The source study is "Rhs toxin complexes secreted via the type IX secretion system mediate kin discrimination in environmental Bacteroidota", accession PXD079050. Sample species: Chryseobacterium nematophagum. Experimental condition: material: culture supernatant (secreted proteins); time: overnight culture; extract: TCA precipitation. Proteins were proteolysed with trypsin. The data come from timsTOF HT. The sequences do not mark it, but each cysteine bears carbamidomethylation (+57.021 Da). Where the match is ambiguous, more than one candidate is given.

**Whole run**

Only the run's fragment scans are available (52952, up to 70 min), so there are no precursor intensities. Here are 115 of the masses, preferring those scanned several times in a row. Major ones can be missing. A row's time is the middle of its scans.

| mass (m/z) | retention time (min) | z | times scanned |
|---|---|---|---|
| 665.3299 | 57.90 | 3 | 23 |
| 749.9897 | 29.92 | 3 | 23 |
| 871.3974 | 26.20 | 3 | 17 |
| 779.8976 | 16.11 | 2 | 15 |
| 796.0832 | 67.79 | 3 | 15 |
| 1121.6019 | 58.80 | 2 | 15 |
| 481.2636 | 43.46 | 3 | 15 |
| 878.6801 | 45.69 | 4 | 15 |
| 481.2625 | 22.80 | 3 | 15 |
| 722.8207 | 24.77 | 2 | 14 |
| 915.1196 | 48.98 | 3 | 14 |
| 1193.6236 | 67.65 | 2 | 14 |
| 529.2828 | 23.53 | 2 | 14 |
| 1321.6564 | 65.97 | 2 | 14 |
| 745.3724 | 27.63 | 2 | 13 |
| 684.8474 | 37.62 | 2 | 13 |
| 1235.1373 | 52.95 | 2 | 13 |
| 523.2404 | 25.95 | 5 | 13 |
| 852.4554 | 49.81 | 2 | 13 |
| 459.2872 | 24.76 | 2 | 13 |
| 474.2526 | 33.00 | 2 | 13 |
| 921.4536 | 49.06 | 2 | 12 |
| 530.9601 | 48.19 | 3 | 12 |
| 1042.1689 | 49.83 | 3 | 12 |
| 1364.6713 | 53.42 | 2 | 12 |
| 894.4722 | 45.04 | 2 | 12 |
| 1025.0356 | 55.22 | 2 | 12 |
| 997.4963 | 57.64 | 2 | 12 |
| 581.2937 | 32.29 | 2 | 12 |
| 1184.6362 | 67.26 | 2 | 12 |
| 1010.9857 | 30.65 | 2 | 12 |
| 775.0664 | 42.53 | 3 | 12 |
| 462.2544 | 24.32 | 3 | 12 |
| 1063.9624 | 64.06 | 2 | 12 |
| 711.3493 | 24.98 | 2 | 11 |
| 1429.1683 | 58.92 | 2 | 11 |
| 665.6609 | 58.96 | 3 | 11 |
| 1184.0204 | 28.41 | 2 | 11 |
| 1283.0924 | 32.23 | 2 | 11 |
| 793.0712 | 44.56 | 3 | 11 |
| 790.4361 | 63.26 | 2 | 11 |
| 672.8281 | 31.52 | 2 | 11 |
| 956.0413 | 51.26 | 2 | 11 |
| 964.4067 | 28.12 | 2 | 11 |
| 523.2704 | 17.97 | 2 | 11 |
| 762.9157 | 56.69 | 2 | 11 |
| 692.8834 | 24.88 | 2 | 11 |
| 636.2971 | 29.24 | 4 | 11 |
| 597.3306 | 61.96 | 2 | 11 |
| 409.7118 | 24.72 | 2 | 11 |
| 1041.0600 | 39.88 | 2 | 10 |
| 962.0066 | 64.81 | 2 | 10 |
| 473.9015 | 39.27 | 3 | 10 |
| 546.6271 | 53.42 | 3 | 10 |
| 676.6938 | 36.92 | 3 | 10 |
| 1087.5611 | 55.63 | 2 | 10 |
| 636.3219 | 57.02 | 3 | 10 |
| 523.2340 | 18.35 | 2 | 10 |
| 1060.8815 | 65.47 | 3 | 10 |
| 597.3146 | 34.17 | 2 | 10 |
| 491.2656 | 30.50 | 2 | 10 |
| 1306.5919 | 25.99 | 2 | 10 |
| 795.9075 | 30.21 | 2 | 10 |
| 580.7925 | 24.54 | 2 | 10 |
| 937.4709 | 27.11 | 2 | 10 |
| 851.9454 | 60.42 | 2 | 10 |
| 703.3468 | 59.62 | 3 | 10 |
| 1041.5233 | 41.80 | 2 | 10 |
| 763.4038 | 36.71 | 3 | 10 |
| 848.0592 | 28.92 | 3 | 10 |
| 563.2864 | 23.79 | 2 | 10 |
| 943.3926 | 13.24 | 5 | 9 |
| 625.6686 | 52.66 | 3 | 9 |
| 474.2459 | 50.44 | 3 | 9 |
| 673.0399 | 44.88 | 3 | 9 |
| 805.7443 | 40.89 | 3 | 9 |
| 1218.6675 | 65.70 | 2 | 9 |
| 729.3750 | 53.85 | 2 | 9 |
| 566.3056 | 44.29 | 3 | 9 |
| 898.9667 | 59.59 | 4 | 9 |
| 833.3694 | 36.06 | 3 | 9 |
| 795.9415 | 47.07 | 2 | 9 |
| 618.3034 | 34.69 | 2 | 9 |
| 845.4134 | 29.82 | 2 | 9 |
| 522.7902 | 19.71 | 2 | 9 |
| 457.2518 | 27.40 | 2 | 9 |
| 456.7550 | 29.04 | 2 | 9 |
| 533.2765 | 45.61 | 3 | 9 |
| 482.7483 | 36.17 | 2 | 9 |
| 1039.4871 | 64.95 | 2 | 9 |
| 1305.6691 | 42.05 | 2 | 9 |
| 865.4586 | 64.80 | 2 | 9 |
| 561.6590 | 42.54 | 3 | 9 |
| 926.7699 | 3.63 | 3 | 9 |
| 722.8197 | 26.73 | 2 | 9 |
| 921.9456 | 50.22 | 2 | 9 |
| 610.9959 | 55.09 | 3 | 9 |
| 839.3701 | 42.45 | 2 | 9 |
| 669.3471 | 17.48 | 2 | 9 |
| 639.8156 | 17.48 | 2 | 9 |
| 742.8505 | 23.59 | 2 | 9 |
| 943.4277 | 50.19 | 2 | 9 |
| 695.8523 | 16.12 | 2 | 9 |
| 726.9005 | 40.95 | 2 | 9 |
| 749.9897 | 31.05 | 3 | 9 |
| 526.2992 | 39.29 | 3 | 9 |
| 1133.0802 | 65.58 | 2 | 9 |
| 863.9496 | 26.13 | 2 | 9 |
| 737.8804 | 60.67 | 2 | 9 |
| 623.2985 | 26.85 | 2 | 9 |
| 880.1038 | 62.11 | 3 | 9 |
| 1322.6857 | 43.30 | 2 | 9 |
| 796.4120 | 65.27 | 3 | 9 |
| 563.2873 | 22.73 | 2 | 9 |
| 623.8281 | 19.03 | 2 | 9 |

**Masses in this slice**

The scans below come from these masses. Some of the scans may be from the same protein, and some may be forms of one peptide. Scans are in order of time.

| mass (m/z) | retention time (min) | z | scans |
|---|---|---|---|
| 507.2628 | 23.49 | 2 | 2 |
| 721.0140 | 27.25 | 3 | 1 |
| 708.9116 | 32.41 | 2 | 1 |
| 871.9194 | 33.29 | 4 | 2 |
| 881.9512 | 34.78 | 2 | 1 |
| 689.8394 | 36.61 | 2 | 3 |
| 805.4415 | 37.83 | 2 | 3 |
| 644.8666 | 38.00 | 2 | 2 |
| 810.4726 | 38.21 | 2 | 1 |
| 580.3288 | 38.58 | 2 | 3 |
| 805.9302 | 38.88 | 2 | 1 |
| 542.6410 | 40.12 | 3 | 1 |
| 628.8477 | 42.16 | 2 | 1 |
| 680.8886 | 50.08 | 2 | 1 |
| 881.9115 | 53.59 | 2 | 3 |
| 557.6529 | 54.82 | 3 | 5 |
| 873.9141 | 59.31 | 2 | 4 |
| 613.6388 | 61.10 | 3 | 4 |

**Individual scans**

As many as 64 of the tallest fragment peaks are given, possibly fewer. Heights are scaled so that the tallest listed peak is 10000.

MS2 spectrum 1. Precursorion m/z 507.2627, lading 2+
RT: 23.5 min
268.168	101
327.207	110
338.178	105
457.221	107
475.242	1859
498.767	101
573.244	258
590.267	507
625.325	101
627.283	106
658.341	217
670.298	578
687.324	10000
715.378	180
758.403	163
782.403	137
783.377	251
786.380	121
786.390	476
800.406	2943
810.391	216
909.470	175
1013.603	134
Potential peptides: {"NVIPDHYR": "99%"}
From: SusC/RagA family TonB-linked outer membrane protein (D1632_13015, A0A3M7L928)
Assigned peaks:
m/z 327.207: b3
m/z 338.178: y2
m/z 475.242: y3
m/z 573.244: y4-NH3
m/z 590.267: y4
m/z 658.341: b6-H2O
m/z 670.298: y5-NH3
m/z 687.324: y5
m/z 782.403: y6-H2O
m/z 783.377: y6-NH3
m/z 800.406: y6

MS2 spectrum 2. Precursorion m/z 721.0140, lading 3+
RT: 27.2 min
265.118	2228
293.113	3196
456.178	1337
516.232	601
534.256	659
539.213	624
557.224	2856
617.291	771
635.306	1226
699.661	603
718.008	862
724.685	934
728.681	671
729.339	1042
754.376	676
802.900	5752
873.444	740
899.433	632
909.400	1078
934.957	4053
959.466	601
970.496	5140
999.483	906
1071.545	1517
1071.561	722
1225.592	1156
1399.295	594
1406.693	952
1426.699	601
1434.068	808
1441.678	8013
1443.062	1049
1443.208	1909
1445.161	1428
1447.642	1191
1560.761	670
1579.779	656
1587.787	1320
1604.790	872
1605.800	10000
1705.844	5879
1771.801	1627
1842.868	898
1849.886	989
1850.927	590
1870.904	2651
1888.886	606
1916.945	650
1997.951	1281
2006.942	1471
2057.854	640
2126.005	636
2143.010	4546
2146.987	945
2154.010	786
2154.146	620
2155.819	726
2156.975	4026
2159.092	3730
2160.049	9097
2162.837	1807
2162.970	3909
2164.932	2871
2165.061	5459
Potential peptides: {"YEYTPTATYTPSGDQKPNK": "99%"}
From: SusC/RagA family TonB-linked outer membrane protein (D1632_13015, A0A3M7L928)
Assigned peaks:
m/z 265.118: a2
m/z 293.113: b2
m/z 456.178: b3
m/z 534.256: int PTATY
m/z 539.213: b4-H2O
m/z 557.224: b4
m/z 635.306: int PTATYT
m/z 754.376: y14 2+
m/z 802.900: y15 2+
m/z 873.444: y8
m/z 909.400: b8-H2O
m/z 934.957: y17 2+
m/z 970.496: y9
m/z 999.483: y18 2+
m/z 1071.545: y10
m/z 1406.693: y13
m/z 1604.790: y15
m/z 1705.844: y16
m/z 1997.951: y18

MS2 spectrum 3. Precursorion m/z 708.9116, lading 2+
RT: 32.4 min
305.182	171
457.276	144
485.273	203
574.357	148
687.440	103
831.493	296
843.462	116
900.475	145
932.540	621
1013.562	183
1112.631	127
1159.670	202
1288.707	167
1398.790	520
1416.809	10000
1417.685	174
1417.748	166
Potential peptides: {"KENITGSIGLVSAK": "99%"}
From: SusC/RagA family TonB-linked outer membrane protein (D1632_13015, A0A3M7L928)
Assigned peaks:
m/z 305.182: y3
m/z 457.276: a4
m/z 485.273: b4
m/z 574.357: y6
m/z 687.440: y7
m/z 831.493: y9
m/z 843.462: b8
m/z 900.475: b9
m/z 932.540: y10
m/z 1013.562: b10
m/z 1112.631: b11
m/z 1159.670: y12
m/z 1288.707: y13
m/z 1416.809: p

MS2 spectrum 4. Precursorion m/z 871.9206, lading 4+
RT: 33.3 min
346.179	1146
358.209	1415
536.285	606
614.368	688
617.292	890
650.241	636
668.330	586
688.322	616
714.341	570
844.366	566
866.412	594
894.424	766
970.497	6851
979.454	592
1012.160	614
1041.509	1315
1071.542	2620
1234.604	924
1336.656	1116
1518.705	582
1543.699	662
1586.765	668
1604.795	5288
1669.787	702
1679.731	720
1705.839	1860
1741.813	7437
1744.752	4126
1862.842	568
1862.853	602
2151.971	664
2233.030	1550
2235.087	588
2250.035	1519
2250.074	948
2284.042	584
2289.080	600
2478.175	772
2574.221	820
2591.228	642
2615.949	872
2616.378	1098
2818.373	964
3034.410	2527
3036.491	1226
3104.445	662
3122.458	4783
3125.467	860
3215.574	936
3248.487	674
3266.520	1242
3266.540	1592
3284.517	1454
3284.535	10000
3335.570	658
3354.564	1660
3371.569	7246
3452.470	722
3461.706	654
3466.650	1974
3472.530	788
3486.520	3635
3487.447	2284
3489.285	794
Compared with scan 2, the neutral mass is about 1323.63 Da heavier. Shared peaks include scan 2's y9, y10, y15 and y16.
Potential peptides: {"ISYSTDNINTSKYEYTPTATYTPSGDQKPNK": "99%"}
From: SusC/RagA family TonB-linked outer membrane protein (D1632_13015, A0A3M7L928)
Assigned peaks:
m/z 346.179: b3-H2O
m/z 358.209: y3
m/z 536.285: y10 2+
m/z 614.368: y5
m/z 668.330: y12 2+
m/z 894.424: b8
m/z 970.497: y9
m/z 1012.160: y27 3+
m/z 1071.542: y10
m/z 1234.604: y11
m/z 1586.765: y15-H2O
m/z 1604.795: y15
m/z 1669.787: b30 2+
m/z 1705.839: y16
m/z 1862.842: b16-H2O
m/z 2233.030: b20-H2O
m/z 2289.080: y20
m/z 2574.221: y23-NH3
m/z 2591.228: y23
m/z 2818.373: y25
m/z 3034.410: y27
m/z 3104.445: y28-NH3
m/z 3266.520: y29-H2O
m/z 3284.517: y29
m/z 3354.564: y30-NH3
m/z 3371.569: y30

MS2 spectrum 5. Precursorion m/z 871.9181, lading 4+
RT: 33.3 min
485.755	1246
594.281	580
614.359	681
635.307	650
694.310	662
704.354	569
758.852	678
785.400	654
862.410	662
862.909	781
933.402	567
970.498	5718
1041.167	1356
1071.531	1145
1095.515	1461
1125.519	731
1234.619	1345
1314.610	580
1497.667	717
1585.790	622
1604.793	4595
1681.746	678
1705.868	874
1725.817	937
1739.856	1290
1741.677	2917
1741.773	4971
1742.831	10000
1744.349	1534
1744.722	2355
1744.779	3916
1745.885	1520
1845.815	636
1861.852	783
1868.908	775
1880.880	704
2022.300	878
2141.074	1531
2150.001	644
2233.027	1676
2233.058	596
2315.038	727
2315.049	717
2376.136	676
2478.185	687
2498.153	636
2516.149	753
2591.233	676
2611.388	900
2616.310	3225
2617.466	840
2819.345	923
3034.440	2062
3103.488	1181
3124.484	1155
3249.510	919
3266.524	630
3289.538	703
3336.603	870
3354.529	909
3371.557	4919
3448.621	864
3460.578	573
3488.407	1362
The same precursor as scan 4 and at about the same time. Shared peaks include that scan's y9, y10, y11, y15, y16, y23, y27 and y30.
Potential peptides: {"ISYSTDNINTSKYEYTPTATYTPSGDQKPNK": "90%"}
From: SusC/RagA family TonB-linked outer membrane protein (D1632_13015, A0A3M7L928)
Assigned peaks:
m/z 485.755: y9 2+
m/z 614.359: y5
m/z 635.307: int PTATYT
m/z 970.498: y9
m/z 1041.167: y28 3+
m/z 1071.531: y10
m/z 1095.515: y29 3+
m/z 1234.619: y11
m/z 1604.793: y15
m/z 1705.868: y16
m/z 1742.831: p 2+
m/z 1868.908: y17
m/z 1880.880: b16
m/z 2150.001: b19
m/z 2233.027: b20-H2O
m/z 2376.136: y21
m/z 2498.153: b22-NH3
m/z 2591.233: y23
m/z 3034.440: y27
m/z 3103.488: y28-H2O
m/z 3266.524: y29-H2O
m/z 3354.529: y30-NH3
m/z 3371.557: y30

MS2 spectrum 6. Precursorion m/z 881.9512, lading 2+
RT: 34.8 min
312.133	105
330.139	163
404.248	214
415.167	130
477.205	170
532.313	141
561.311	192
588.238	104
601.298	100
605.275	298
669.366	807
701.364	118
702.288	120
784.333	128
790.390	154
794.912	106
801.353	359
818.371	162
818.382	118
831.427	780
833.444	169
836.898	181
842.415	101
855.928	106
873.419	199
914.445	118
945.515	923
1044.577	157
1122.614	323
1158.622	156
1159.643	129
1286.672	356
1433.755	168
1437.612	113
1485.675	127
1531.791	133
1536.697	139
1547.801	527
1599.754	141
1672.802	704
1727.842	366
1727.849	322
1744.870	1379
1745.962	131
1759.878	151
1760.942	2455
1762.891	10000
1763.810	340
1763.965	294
Potential peptides: {"TNNFQNVLYHQGSLK": "99%"}
From: Imidazolonepropionase (D1632_17400, A0A3M7L651)
Assigned peaks:
m/z 312.133: b3-H2O
m/z 330.139: b3
m/z 404.248: y4
m/z 477.205: b4
m/z 532.313: y5
m/z 588.238: b5-NH3
m/z 605.275: b5
m/z 669.366: y6
m/z 702.288: b6-NH3
m/z 801.353: b7-NH3
m/z 818.382: b7
m/z 831.427: y14 2+
m/z 873.419: p-NH3 2+
m/z 914.445: b8-NH3
m/z 945.515: y8
m/z 1044.577: y9
m/z 1158.622: y10
m/z 1286.672: y11
m/z 1433.755: y12
m/z 1485.675: b13-H2O
m/z 1547.801: y13
m/z 1599.754: b14-NH3
m/z 1762.891: p

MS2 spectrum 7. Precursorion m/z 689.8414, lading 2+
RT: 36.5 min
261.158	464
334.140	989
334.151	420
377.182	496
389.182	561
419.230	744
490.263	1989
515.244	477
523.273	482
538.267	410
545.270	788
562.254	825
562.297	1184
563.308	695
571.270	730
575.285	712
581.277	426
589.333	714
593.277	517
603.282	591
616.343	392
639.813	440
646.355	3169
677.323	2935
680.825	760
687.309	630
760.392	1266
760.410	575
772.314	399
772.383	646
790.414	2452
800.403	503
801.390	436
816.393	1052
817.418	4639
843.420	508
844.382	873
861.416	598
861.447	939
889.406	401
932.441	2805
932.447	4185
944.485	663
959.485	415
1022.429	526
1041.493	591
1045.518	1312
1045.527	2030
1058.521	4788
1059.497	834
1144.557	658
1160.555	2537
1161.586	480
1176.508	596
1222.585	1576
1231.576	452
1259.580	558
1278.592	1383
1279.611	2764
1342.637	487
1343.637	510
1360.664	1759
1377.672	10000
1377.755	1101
Potential peptides: {"FADLDGNGVIDSR": "99%"}
From: SusC/RagA family TonB-linked outer membrane protein (D1632_13015, A0A3M7L928)
Assigned peaks:
m/z 334.140: b3
m/z 377.182: y3
m/z 490.263: y4
m/z 523.273: y10 2+
m/z 562.254: b5
m/z 589.333: y5
m/z 646.355: y6
m/z 680.825: p-H2O 2+
m/z 760.392: y7
m/z 772.314: b8-H2O
m/z 800.403: y8-NH3
m/z 817.418: y8
m/z 861.416: a9
m/z 889.406: b9
m/z 932.441: y9
m/z 1045.527: y10
m/z 1160.555: y11
m/z 1231.576: y12

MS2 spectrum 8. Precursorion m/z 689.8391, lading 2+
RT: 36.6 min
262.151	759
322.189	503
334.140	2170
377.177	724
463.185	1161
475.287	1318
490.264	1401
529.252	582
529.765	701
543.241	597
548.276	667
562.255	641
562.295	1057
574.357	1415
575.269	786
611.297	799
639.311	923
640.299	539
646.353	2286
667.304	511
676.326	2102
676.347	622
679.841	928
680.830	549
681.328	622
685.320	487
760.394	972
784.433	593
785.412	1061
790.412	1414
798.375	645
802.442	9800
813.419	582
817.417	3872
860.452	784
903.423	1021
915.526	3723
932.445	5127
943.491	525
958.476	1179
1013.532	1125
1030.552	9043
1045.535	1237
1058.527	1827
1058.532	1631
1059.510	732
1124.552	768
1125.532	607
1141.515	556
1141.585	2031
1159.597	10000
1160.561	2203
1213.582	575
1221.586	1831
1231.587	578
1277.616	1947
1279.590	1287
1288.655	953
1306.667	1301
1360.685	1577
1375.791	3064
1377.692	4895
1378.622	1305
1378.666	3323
Same precursor as scan 7 and at about the same time. Shared peaks include scan 7's y4, y6, y7, y8, y9, y10, y11 and y12.
Potential peptides: {"FADLDGNGVIDSR": "99%"}
From: SusC/RagA family TonB-linked outer membrane protein (D1632_13015, A0A3M7L928)
Assigned peaks:
m/z 262.151: y2
m/z 334.140: b3
m/z 377.177: y3
m/z 490.264: y4
m/z 562.255: b5
m/z 646.353: y6
m/z 680.830: p-H2O 2+
m/z 681.328: p-NH3 2+
m/z 760.394: y7
m/z 817.417: y8
m/z 932.445: y9
m/z 1045.535: y10
m/z 1160.561: y11
m/z 1213.582: y12-H2O
m/z 1231.587: y12
m/z 1378.666: p
Probable second peptide in the scan: AFEDLNNVNTLK (2+, m/z 689.36): b4 463.185, y4 475.287, y5 574.357, y7 802.442, b8 903.423, y8 915.526, y9 1030.552, y10 1159.597, y11 1306.667

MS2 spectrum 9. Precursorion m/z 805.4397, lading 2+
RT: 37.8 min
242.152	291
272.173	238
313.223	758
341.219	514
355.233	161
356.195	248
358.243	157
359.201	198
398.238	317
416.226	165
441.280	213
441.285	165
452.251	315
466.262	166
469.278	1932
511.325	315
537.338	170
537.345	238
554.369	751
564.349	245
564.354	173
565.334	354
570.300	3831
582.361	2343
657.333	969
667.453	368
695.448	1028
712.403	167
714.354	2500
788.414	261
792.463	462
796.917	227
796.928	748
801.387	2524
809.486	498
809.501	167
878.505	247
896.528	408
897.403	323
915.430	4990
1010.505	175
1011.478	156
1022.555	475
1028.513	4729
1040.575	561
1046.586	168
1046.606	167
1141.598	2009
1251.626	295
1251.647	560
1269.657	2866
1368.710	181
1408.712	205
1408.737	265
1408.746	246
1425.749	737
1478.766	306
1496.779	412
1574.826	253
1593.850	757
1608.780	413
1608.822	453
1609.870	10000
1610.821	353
Potential peptides: {"LAGVQILNSGSPGGSPR": "99%"}
From: SusC/RagA family TonB-linked outer membrane protein (D1632_13015, A0A3M7L928)
Assigned peaks:
m/z 242.152: b3
m/z 272.173: y2
m/z 313.223: a4
m/z 341.219: b4
m/z 355.233: int QIL
m/z 356.195: int AGVQ
m/z 359.201: y3
m/z 398.238: int GVQI
m/z 416.226: y4
m/z 441.285: a5
m/z 452.251: b5-NH3
m/z 469.278: b5
m/z 554.369: a6
m/z 564.349: b6-H2O
m/z 565.334: b6-NH3
m/z 570.300: y6
m/z 582.361: b6
m/z 657.333: y7
m/z 667.453: a7
m/z 695.448: b7
m/z 714.354: y8
m/z 792.463: b8-NH3
m/z 796.928: p-NH3 2+
m/z 801.387: y9
m/z 809.486: b8
m/z 878.505: b9-H2O
m/z 896.528: b9
m/z 915.430: y10
m/z 1010.505: y11-H2O
m/z 1011.478: y11-NH3
m/z 1022.555: b11-H2O
m/z 1028.513: y11
m/z 1040.575: b11
m/z 1141.598: y12
m/z 1269.657: y13
m/z 1408.712: y15-NH3
m/z 1425.749: y15
m/z 1478.766: y16-H2O
m/z 1496.779: y16
m/z 1609.870: p

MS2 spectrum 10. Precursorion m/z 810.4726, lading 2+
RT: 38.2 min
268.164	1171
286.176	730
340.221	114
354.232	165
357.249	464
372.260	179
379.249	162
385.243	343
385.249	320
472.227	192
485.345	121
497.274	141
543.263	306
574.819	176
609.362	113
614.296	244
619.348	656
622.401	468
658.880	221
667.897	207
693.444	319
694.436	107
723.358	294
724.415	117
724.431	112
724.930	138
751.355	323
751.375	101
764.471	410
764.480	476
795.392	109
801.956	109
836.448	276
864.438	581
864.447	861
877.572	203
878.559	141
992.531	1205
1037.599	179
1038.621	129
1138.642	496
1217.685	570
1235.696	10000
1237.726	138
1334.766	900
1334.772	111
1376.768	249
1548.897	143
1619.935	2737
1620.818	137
Potential peptides: {"ATLVPTCLAAHLKPK": "99%"}
From: Imidazolonepropionase (D1632_17400, A0A3M7L651)
Assigned peaks:
m/z 268.164: b3-H2O
m/z 286.176: b3
m/z 357.249: a4
m/z 372.260: y3
m/z 379.249: int HLK
m/z 385.243: b4
m/z 472.227: int PTCL
m/z 485.345: y4
m/z 543.263: int PTCLA
m/z 614.296: int PTCLAA
m/z 622.401: y5
m/z 658.880: y12-H2O 2+
m/z 667.897: y12 2+
m/z 693.444: y6
m/z 724.431: y13 2+
m/z 724.930: y13 2+ 13C
m/z 764.480: y7
m/z 801.956: p-NH3 2+
m/z 877.572: y8
m/z 1037.599: y9
m/z 1138.642: y10
m/z 1217.685: y11-H2O
m/z 1235.696: y11
m/z 1334.766: y12
m/z 1376.768: b13
m/z 1548.897: y14
m/z 1619.935: p

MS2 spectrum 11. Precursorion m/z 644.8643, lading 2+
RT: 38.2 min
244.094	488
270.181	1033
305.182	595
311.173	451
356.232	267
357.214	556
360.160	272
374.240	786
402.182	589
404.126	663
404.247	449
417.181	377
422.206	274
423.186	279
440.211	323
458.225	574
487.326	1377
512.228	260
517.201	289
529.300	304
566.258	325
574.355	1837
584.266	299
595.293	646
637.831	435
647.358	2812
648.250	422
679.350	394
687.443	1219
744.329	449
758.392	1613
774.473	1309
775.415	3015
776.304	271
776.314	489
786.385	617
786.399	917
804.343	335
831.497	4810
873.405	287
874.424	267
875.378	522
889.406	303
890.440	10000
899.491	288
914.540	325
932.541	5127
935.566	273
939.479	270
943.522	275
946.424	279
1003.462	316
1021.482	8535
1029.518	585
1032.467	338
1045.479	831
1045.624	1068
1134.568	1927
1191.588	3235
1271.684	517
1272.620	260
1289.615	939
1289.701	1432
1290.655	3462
Against scan 3, this peptide measures about 128.09 Da lighter. The peaks in common include that scan's y3, y6, y7, y9 and y10.
Potential peptides: {"ENITGSIGLVSAK": "99%"}
From: SusC/RagA family TonB-linked outer membrane protein (D1632_13015, A0A3M7L928)
Assigned peaks:
m/z 244.094: b2
m/z 270.181: int GLV
m/z 305.182: y3
m/z 357.214: int GLVS
m/z 404.247: y4
m/z 440.211: b4-H2O
m/z 458.225: b4
m/z 574.355: y6
m/z 584.266: b6-H2O
m/z 687.443: y7
m/z 774.473: y8
m/z 831.497: y9
m/z 914.540: y10-H2O
m/z 932.541: y10
m/z 1045.624: y11

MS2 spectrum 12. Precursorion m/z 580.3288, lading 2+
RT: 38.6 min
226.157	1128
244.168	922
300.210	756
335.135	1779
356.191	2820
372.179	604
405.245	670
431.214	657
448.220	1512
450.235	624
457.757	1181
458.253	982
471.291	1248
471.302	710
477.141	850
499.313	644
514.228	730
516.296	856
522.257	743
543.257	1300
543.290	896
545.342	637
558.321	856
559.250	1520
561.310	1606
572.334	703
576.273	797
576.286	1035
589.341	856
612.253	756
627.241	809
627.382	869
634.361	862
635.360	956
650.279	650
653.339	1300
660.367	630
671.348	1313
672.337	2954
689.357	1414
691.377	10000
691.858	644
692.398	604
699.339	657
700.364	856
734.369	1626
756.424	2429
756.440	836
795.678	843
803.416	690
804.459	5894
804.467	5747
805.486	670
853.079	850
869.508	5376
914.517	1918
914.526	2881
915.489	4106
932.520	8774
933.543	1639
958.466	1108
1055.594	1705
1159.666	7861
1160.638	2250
Potential peptides: {"NIQIGYNLPK": "99%"}
From: SusC/RagA family TonB-linked outer membrane protein (D1632_13015, A0A3M7L928)
Assigned peaks:
m/z 226.157: y2-H2O
m/z 244.168: y2
m/z 335.135: int GYN
m/z 356.191: b3
m/z 448.220: int IGYN
m/z 458.253: y8-NH3 2+
m/z 471.291: y4
m/z 634.361: y5
m/z 671.348: b6-H2O
m/z 672.337: b6-NH3
m/z 689.357: b6
m/z 691.377: y6
m/z 803.416: b7
m/z 804.459: y7
m/z 915.489: y8-NH3
m/z 932.520: y8

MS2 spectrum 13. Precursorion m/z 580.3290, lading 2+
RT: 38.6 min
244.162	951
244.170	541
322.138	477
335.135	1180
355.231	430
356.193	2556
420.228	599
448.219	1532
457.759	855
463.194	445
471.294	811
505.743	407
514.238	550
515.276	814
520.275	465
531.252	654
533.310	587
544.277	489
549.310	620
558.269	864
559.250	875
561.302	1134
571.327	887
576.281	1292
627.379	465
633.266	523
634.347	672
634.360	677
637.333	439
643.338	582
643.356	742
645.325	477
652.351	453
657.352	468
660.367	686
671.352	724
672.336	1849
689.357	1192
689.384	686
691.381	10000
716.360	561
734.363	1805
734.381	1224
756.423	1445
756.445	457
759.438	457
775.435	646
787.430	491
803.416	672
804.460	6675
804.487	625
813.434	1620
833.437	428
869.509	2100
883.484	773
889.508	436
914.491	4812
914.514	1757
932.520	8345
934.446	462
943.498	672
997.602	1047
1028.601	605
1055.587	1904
The same precursor as scan 12 and at about the same time. Recurring here: scan 12's b6, b7, y2, y4, y5, y6, y7 and y8.
Potential peptides: {"NIQIGYNLPK": "99%"}
From: SusC/RagA family TonB-linked outer membrane protein (D1632_13015, A0A3M7L928)
Assigned peaks:
m/z 244.162: y2
m/z 335.135: int GYN
m/z 356.193: b3
m/z 448.219: int IGYN
m/z 471.294: y4
m/z 571.327: p-H2O 2+
m/z 634.360: y5
m/z 671.352: b6-H2O
m/z 672.336: b6-NH3
m/z 689.357: b6
m/z 691.381: y6
m/z 787.430: y7-NH3
m/z 803.416: b7
m/z 804.460: y7
m/z 932.520: y8

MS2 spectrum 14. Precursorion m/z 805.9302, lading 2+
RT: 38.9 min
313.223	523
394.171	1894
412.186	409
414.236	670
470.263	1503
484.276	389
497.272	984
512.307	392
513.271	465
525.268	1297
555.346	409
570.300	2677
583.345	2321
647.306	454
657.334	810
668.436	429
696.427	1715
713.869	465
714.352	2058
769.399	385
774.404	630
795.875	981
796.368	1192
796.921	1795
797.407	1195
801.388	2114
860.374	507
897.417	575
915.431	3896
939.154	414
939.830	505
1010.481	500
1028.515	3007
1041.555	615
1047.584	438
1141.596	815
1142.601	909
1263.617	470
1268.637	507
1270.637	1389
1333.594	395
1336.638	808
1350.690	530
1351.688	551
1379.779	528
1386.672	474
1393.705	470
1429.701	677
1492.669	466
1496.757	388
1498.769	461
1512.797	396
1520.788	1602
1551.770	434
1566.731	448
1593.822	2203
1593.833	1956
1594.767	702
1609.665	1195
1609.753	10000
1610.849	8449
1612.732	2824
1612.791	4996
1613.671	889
Against scan 9, the neutral mass is about 0.98 Da heavier. The peaks in common include that scan's y6, y7, y8, y9, y10, y11 and y12. Moved by the same mass: that scan's b5 to 470.263, b6 to 583.345, b7 to 696.427, b11 to 1041.555, y13 to 1270.637.
Potential peptides: {"LAGVQ(deam)ILNSGSPGGSPR": "99%"}
From: SusC/RagA family TonB-linked outer membrane protein (D1632_13015, A0A3M7L928)
Assigned peaks:
m/z 470.263: b5
m/z 570.300: y6
m/z 583.345: b6
m/z 657.334: y7
m/z 668.436: a7
m/z 696.427: b7
m/z 713.869: y15 2+
m/z 714.352: y8
m/z 796.921: p-H2O 2+
m/z 797.407: p-NH3 2+
m/z 801.388: y9
m/z 897.417: y10-H2O
m/z 915.431: y10
m/z 1028.515: y11
m/z 1041.555: b11
m/z 1141.596: y12
m/z 1142.601: y12 13C
m/z 1270.637: y13
m/z 1351.688: y14-H2O
m/z 1610.849: p

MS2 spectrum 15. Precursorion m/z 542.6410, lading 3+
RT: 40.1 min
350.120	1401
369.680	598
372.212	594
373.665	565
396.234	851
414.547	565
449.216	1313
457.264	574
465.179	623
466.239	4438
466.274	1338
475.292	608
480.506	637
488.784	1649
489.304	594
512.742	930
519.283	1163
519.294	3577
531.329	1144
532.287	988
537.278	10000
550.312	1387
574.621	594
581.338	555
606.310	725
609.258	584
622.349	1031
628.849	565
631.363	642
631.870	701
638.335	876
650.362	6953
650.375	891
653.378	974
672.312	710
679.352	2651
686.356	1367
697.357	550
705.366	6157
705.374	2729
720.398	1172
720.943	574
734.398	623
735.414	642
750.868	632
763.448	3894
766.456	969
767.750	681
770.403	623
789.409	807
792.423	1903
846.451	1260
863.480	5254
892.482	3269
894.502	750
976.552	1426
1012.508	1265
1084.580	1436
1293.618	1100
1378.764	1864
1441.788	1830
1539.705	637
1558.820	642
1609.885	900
Potential peptides: {"ALGKHNLELLAGFSR": "99%"}
From: SusC/RagA family TonB-linked outer membrane protein (D1632_13015, A0A3M7L928)
Assigned peaks:
m/z 449.216: y4-NH3
m/z 466.239: y4
m/z 488.784: b9 2+
m/z 537.278: y5
m/z 628.849: y11 2+
m/z 650.362: y6
m/z 763.448: y7
m/z 846.451: b8-NH3
m/z 863.480: b8
m/z 892.482: y8
m/z 976.552: b9
m/z 1441.788: y13

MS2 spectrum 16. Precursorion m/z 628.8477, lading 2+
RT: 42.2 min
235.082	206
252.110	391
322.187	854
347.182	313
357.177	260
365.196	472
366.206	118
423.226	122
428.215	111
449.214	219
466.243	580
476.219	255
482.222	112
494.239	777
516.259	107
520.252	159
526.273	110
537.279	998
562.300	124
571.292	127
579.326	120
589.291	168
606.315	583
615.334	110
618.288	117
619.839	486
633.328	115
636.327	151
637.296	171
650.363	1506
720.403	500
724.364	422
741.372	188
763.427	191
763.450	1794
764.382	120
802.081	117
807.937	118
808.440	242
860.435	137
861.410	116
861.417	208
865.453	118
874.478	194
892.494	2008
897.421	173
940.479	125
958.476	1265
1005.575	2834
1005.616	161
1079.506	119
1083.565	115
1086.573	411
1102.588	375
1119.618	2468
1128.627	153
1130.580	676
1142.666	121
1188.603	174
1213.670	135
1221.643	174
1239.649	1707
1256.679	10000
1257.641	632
Relative to scan 15, this peptide measures about 369.22 Da lighter. Shared peaks include scan 15's y4, y5, y6, y7 and y8.
Potential peptides: {"HNLELLAGFSR": "99%"}
From: SusC/RagA family TonB-linked outer membrane protein (D1632_13015, A0A3M7L928)
Assigned peaks:
m/z 235.082: b2-NH3
m/z 252.110: b2
m/z 347.182: b3-H2O
m/z 357.177: int NLE
m/z 365.196: b3
m/z 449.214: y4-NH3
m/z 466.243: y4
m/z 494.239: b4
m/z 520.252: y5-NH3
m/z 537.279: y5
m/z 619.839: p-H2O 2+
m/z 650.363: y6
m/z 720.403: b6
m/z 763.450: y7
m/z 874.478: y8-H2O
m/z 892.494: y8
m/z 1005.575: y9
m/z 1102.588: y10-NH3
m/z 1119.618: y10
m/z 1256.679: p

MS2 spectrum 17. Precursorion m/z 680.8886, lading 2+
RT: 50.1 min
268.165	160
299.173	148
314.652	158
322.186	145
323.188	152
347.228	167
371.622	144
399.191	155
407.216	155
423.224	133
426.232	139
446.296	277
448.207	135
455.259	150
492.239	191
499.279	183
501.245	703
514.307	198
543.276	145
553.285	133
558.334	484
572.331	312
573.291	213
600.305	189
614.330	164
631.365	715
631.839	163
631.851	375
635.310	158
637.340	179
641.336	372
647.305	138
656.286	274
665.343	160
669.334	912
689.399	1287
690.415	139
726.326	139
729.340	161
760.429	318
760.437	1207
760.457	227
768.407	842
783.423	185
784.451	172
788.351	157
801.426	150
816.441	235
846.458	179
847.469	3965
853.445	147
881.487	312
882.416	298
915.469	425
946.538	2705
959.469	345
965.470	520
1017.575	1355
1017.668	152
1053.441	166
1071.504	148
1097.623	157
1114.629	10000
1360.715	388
Potential peptides: {"VFPAVSAGWVISK": "99%"}
From: SusC/RagA family TonB-linked outer membrane protein (D1632_13015, A0A3M7L928)
Assigned peaks:
m/z 268.165: int PAV
m/z 347.228: y3
m/z 446.296: y4
m/z 514.307: b5
m/z 689.399: y6
m/z 760.437: y7
m/z 847.469: y8
m/z 915.469: b9
m/z 946.538: y9
m/z 1017.575: y10
m/z 1114.629: y11

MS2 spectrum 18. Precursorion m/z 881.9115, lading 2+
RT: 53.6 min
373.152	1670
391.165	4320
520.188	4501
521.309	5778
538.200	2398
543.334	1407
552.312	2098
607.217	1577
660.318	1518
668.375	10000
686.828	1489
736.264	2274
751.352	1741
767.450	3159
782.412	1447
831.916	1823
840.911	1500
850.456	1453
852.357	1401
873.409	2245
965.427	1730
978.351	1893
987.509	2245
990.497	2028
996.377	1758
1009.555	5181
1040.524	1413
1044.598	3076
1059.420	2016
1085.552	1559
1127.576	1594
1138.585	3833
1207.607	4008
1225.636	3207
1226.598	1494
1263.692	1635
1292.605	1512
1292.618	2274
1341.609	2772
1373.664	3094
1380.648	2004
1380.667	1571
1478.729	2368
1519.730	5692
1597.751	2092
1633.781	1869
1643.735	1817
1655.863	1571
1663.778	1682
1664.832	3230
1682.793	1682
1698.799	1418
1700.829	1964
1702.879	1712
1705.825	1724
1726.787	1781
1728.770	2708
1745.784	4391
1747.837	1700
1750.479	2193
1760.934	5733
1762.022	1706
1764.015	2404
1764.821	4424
Potential peptides: {"ENFM(ox)SEQNVFNFLK": "99%"}
From: SusC/RagA family TonB-linked outer membrane protein (D1632_13015, A0A3M7L928)
Assigned peaks:
m/z 373.152: b3-H2O
m/z 391.165: b3
m/z 520.188: b4-H2O
m/z 521.309: y4
m/z 538.200: b4
m/z 607.217: b5-H2O
m/z 668.375: y5
m/z 686.828: y11 2+
m/z 736.264: b6-H2O
m/z 751.352: y12-H2O 2+
m/z 767.450: y6
m/z 873.409: p-NH3 2+
m/z 978.351: b8-H2O
m/z 996.377: b8
m/z 1009.555: y8
m/z 1138.585: y9
m/z 1207.607: y10-H2O
m/z 1225.636: y10
m/z 1519.730: y12
m/z 1633.781: y13

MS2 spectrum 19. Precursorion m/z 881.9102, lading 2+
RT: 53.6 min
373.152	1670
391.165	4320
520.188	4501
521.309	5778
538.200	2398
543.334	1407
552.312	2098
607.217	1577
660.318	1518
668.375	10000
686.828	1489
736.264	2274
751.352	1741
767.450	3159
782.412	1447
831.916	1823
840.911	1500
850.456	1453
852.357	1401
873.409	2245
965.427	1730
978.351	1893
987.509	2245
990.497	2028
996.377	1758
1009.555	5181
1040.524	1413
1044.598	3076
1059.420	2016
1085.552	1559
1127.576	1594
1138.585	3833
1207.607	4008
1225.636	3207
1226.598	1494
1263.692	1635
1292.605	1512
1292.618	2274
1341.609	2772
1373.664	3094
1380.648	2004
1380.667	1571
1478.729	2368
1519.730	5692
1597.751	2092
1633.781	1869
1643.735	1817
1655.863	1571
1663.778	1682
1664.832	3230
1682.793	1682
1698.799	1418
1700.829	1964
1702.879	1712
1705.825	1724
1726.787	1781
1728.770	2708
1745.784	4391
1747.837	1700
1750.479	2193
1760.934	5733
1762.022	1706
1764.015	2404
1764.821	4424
Same precursor as scan 18 and at about the same time. Shared peaks include scan 18's y5, y6, y8, y9, y10, y11 2+, y12 and y13.
Potential peptides: {"ENFM(ox)SEQNVFNFLK": "99%"}
From: SusC/RagA family TonB-linked outer membrane protein (D1632_13015, A0A3M7L928)
Assigned peaks:
m/z 373.152: b3-H2O
m/z 391.165: b3
m/z 520.188: b4-H2O
m/z 521.309: y4
m/z 538.200: b4
m/z 607.217: b5-H2O
m/z 668.375: y5
m/z 686.828: y11 2+
m/z 736.264: b6-H2O
m/z 751.352: y12-H2O 2+
m/z 767.450: y6
m/z 873.409: p-NH3 2+
m/z 978.351: b8-H2O
m/z 996.377: b8
m/z 1009.555: y8
m/z 1138.585: y9
m/z 1207.607: y10-H2O
m/z 1225.636: y10
m/z 1519.730: y12
m/z 1633.781: y13

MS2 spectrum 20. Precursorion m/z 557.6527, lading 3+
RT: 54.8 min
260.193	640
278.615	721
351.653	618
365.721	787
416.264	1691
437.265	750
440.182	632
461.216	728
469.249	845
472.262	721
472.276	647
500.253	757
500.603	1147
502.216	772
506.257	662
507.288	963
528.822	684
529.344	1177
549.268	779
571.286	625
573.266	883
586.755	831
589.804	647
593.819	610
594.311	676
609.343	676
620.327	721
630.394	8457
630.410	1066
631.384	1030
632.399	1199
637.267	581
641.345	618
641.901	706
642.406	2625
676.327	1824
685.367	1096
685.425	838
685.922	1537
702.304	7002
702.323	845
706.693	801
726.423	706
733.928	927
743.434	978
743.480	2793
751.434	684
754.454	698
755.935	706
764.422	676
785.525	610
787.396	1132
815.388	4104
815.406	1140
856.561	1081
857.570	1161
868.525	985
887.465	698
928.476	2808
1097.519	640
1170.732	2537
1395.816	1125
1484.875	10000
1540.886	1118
Potential peptides: {"RASEEELLITLLQR": "99%"}
From: Imidazolonepropionase (D1632_17400, A0A3M7L651)
Assigned peaks:
m/z 351.653: b6 2+
m/z 416.264: y3
m/z 529.344: y4
m/z 573.266: b5
m/z 630.394: y5
m/z 702.304: b6
m/z 743.480: y6
m/z 787.396: a7
m/z 815.388: b7
m/z 856.561: y7
m/z 857.570: y7 13C
m/z 928.476: b8

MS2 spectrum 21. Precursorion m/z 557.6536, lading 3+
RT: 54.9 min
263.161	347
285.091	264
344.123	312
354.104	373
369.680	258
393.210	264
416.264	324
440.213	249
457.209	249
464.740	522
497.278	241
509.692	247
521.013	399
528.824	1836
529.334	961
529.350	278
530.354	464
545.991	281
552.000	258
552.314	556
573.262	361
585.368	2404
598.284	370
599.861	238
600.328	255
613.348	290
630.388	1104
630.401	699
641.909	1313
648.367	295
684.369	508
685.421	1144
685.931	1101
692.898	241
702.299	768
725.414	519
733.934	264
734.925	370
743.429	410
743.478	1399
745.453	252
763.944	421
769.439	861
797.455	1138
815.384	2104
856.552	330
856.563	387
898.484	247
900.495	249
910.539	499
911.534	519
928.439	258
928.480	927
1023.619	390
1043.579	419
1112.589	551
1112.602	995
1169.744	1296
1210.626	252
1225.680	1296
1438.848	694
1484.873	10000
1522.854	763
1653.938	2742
The same precursor as scan 20 and at about the same time. Shared peaks include that scan's b6, b7, b8, y3, y4, y5, y6 and y7.
Potential peptides: {"RASEEELLITLLQR": "99%"}
From: Imidazolonepropionase (D1632_17400, A0A3M7L651)
Assigned peaks:
m/z 416.264: y3
m/z 464.740: b8 2+
m/z 529.350: y4
m/z 573.262: b5
m/z 630.388: y5
m/z 702.299: b6
m/z 743.478: y6
m/z 815.384: b7
m/z 856.563: y7
m/z 928.480: b8

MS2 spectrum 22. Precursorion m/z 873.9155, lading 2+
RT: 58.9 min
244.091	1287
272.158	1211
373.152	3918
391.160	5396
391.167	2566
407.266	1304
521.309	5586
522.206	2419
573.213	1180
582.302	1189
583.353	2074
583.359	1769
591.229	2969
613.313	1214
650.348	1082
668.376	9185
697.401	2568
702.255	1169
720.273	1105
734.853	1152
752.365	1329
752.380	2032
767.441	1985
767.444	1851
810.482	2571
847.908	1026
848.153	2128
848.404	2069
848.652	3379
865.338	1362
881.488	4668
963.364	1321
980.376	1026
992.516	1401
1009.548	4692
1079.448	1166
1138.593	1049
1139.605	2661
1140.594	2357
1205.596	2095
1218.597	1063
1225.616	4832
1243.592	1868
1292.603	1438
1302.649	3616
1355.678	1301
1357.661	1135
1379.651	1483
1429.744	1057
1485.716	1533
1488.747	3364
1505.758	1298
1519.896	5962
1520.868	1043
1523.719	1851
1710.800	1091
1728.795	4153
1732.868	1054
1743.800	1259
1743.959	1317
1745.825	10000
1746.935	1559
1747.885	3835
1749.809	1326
Compared with scan 19, this peptide measures about 15.99 Da lighter. Recurring here: that scan's b3, y4, y5, y6, y8, y9 and y10. Moved by the same mass: that scan's b4 to 522.206, b8 to 980.376.
Potential peptides: {"ENFMSEQNVFNFLK": "99%"}
From: SusC/RagA family TonB-linked outer membrane protein (D1632_13015, A0A3M7L928)
Assigned peaks:
m/z 244.091: b2
m/z 373.152: b3-H2O
m/z 391.160: b3
m/z 407.266: y3
m/z 521.309: y4
m/z 522.206: b4
m/z 591.229: b5-H2O
m/z 613.313: y10 2+
m/z 668.376: y5
m/z 720.273: b6-H2O
m/z 752.365: y12 2+
m/z 767.444: y6
m/z 881.488: y7
m/z 980.376: b8
m/z 992.516: y8-NH3
m/z 1009.548: y8
m/z 1079.448: b9
m/z 1138.593: y9
m/z 1225.616: y10
m/z 1485.716: y12-H2O

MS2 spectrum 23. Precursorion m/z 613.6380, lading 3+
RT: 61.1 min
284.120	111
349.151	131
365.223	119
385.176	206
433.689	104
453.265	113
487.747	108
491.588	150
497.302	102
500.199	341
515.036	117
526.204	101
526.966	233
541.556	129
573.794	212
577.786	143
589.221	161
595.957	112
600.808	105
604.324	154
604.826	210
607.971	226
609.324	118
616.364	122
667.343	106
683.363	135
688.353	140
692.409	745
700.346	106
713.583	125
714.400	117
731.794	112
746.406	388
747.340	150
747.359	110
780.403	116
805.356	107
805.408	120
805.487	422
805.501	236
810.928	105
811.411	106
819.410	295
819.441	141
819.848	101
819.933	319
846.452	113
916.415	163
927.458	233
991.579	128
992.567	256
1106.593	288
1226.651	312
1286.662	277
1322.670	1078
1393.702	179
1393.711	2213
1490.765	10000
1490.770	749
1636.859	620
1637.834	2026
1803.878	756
Potential peptides: {"SNFPADTDWLKEIFR": "99%"}
From: SusC/RagA family TonB-linked outer membrane protein (D1632_13015, A0A3M7L928)
Assigned peaks:
m/z 349.151: b3
m/z 500.199: int PADTD
m/z 604.324: y9 2+
m/z 604.826: y9 2+ 13C
m/z 607.971: p-NH3 3+
m/z 688.353: y11-H2O 2+
m/z 692.409: y5
m/z 805.487: y6
m/z 819.410: y13 2+
m/z 991.579: y7
m/z 1106.593: y8
m/z 1322.670: y10
m/z 1393.711: y11
m/z 1490.765: y12
m/z 1637.834: y13

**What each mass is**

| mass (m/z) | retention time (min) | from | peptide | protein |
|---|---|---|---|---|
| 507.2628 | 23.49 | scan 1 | NVIPDHYR | SusC/RagA family TonB-linked outer membrane protein (A0A3M7L928) |
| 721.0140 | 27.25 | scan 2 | YEYTPTATYTPSGDQKPNK | SusC/RagA family TonB-linked outer membrane protein (A0A3M7L928) |
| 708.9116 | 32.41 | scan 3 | KENITGSIGLVSAK | SusC/RagA family TonB-linked outer membrane protein (A0A3M7L928) |
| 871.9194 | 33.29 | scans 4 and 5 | ISYSTDNINTSKYEYTPTATYTPSGDQKPNK | SusC/RagA family TonB-linked outer membrane protein (A0A3M7L928) |
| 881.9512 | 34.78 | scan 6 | TNNFQNVLYHQGSLK | Imidazolonepropionase (A0A3M7L651) |
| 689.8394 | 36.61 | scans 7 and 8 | FADLDGNGVIDSR | SusC/RagA family TonB-linked outer membrane protein (A0A3M7L928) |
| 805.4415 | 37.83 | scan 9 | LAGVQILNSGSPGGSPR | SusC/RagA family TonB-linked outer membrane protein (A0A3M7L928) |
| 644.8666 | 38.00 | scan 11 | ENITGSIGLVSAK | SusC/RagA family TonB-linked outer membrane protein (A0A3M7L928) |
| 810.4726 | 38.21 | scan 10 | ATLVPTCLAAHLKPK | Imidazolonepropionase (A0A3M7L651) |
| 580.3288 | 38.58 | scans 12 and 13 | NIQIGYNLPK | SusC/RagA family TonB-linked outer membrane protein (A0A3M7L928) |
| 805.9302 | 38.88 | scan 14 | LAGVQ(deam)ILNSGSPGGSPR | SusC/RagA family TonB-linked outer membrane protein (A0A3M7L928) |
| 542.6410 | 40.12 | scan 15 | ALGKHNLELLAGFSR | SusC/RagA family TonB-linked outer membrane protein (A0A3M7L928) |
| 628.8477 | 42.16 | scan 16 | HNLELLAGFSR | SusC/RagA family TonB-linked outer membrane protein (A0A3M7L928) |
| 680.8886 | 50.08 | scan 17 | VFPAVSAGWVISK | SusC/RagA family TonB-linked outer membrane protein (A0A3M7L928) |
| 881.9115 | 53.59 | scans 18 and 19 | ENFM(ox)SEQNVFNFLK | SusC/RagA family TonB-linked outer membrane protein (A0A3M7L928) |
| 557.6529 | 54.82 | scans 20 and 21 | RASEEELLITLLQR | Imidazolonepropionase (A0A3M7L651) |
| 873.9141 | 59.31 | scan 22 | ENFMSEQNVFNFLK | SusC/RagA family TonB-linked outer membrane protein (A0A3M7L928) |
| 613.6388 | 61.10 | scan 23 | SNFPADTDWLKEIFR | SusC/RagA family TonB-linked outer membrane protein (A0A3M7L928) |

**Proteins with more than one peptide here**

- Scans 1, 2, 3, 4, 5, 7, 8, 9, 11, 12, 13, 14, 15, 16, 17, 18, 19, 22 and 23: 13 peptides of SusC/RagA family TonB-linked outer membrane protein (D1632_13015, A0A3M7L928). These scans cover residues 50-63, 81-97, 214-228, 375-405, 427-441, 484-491, 529-555, 760-772 and 870-879 of its 941 residues.
- Scans 6, 10, 20 and 21: 3 peptides of Imidazolonepropionase (D1632_17400, A0A3M7L651). These scans cover residues 120-133, 174-188 and 384-398 of its 410 residues.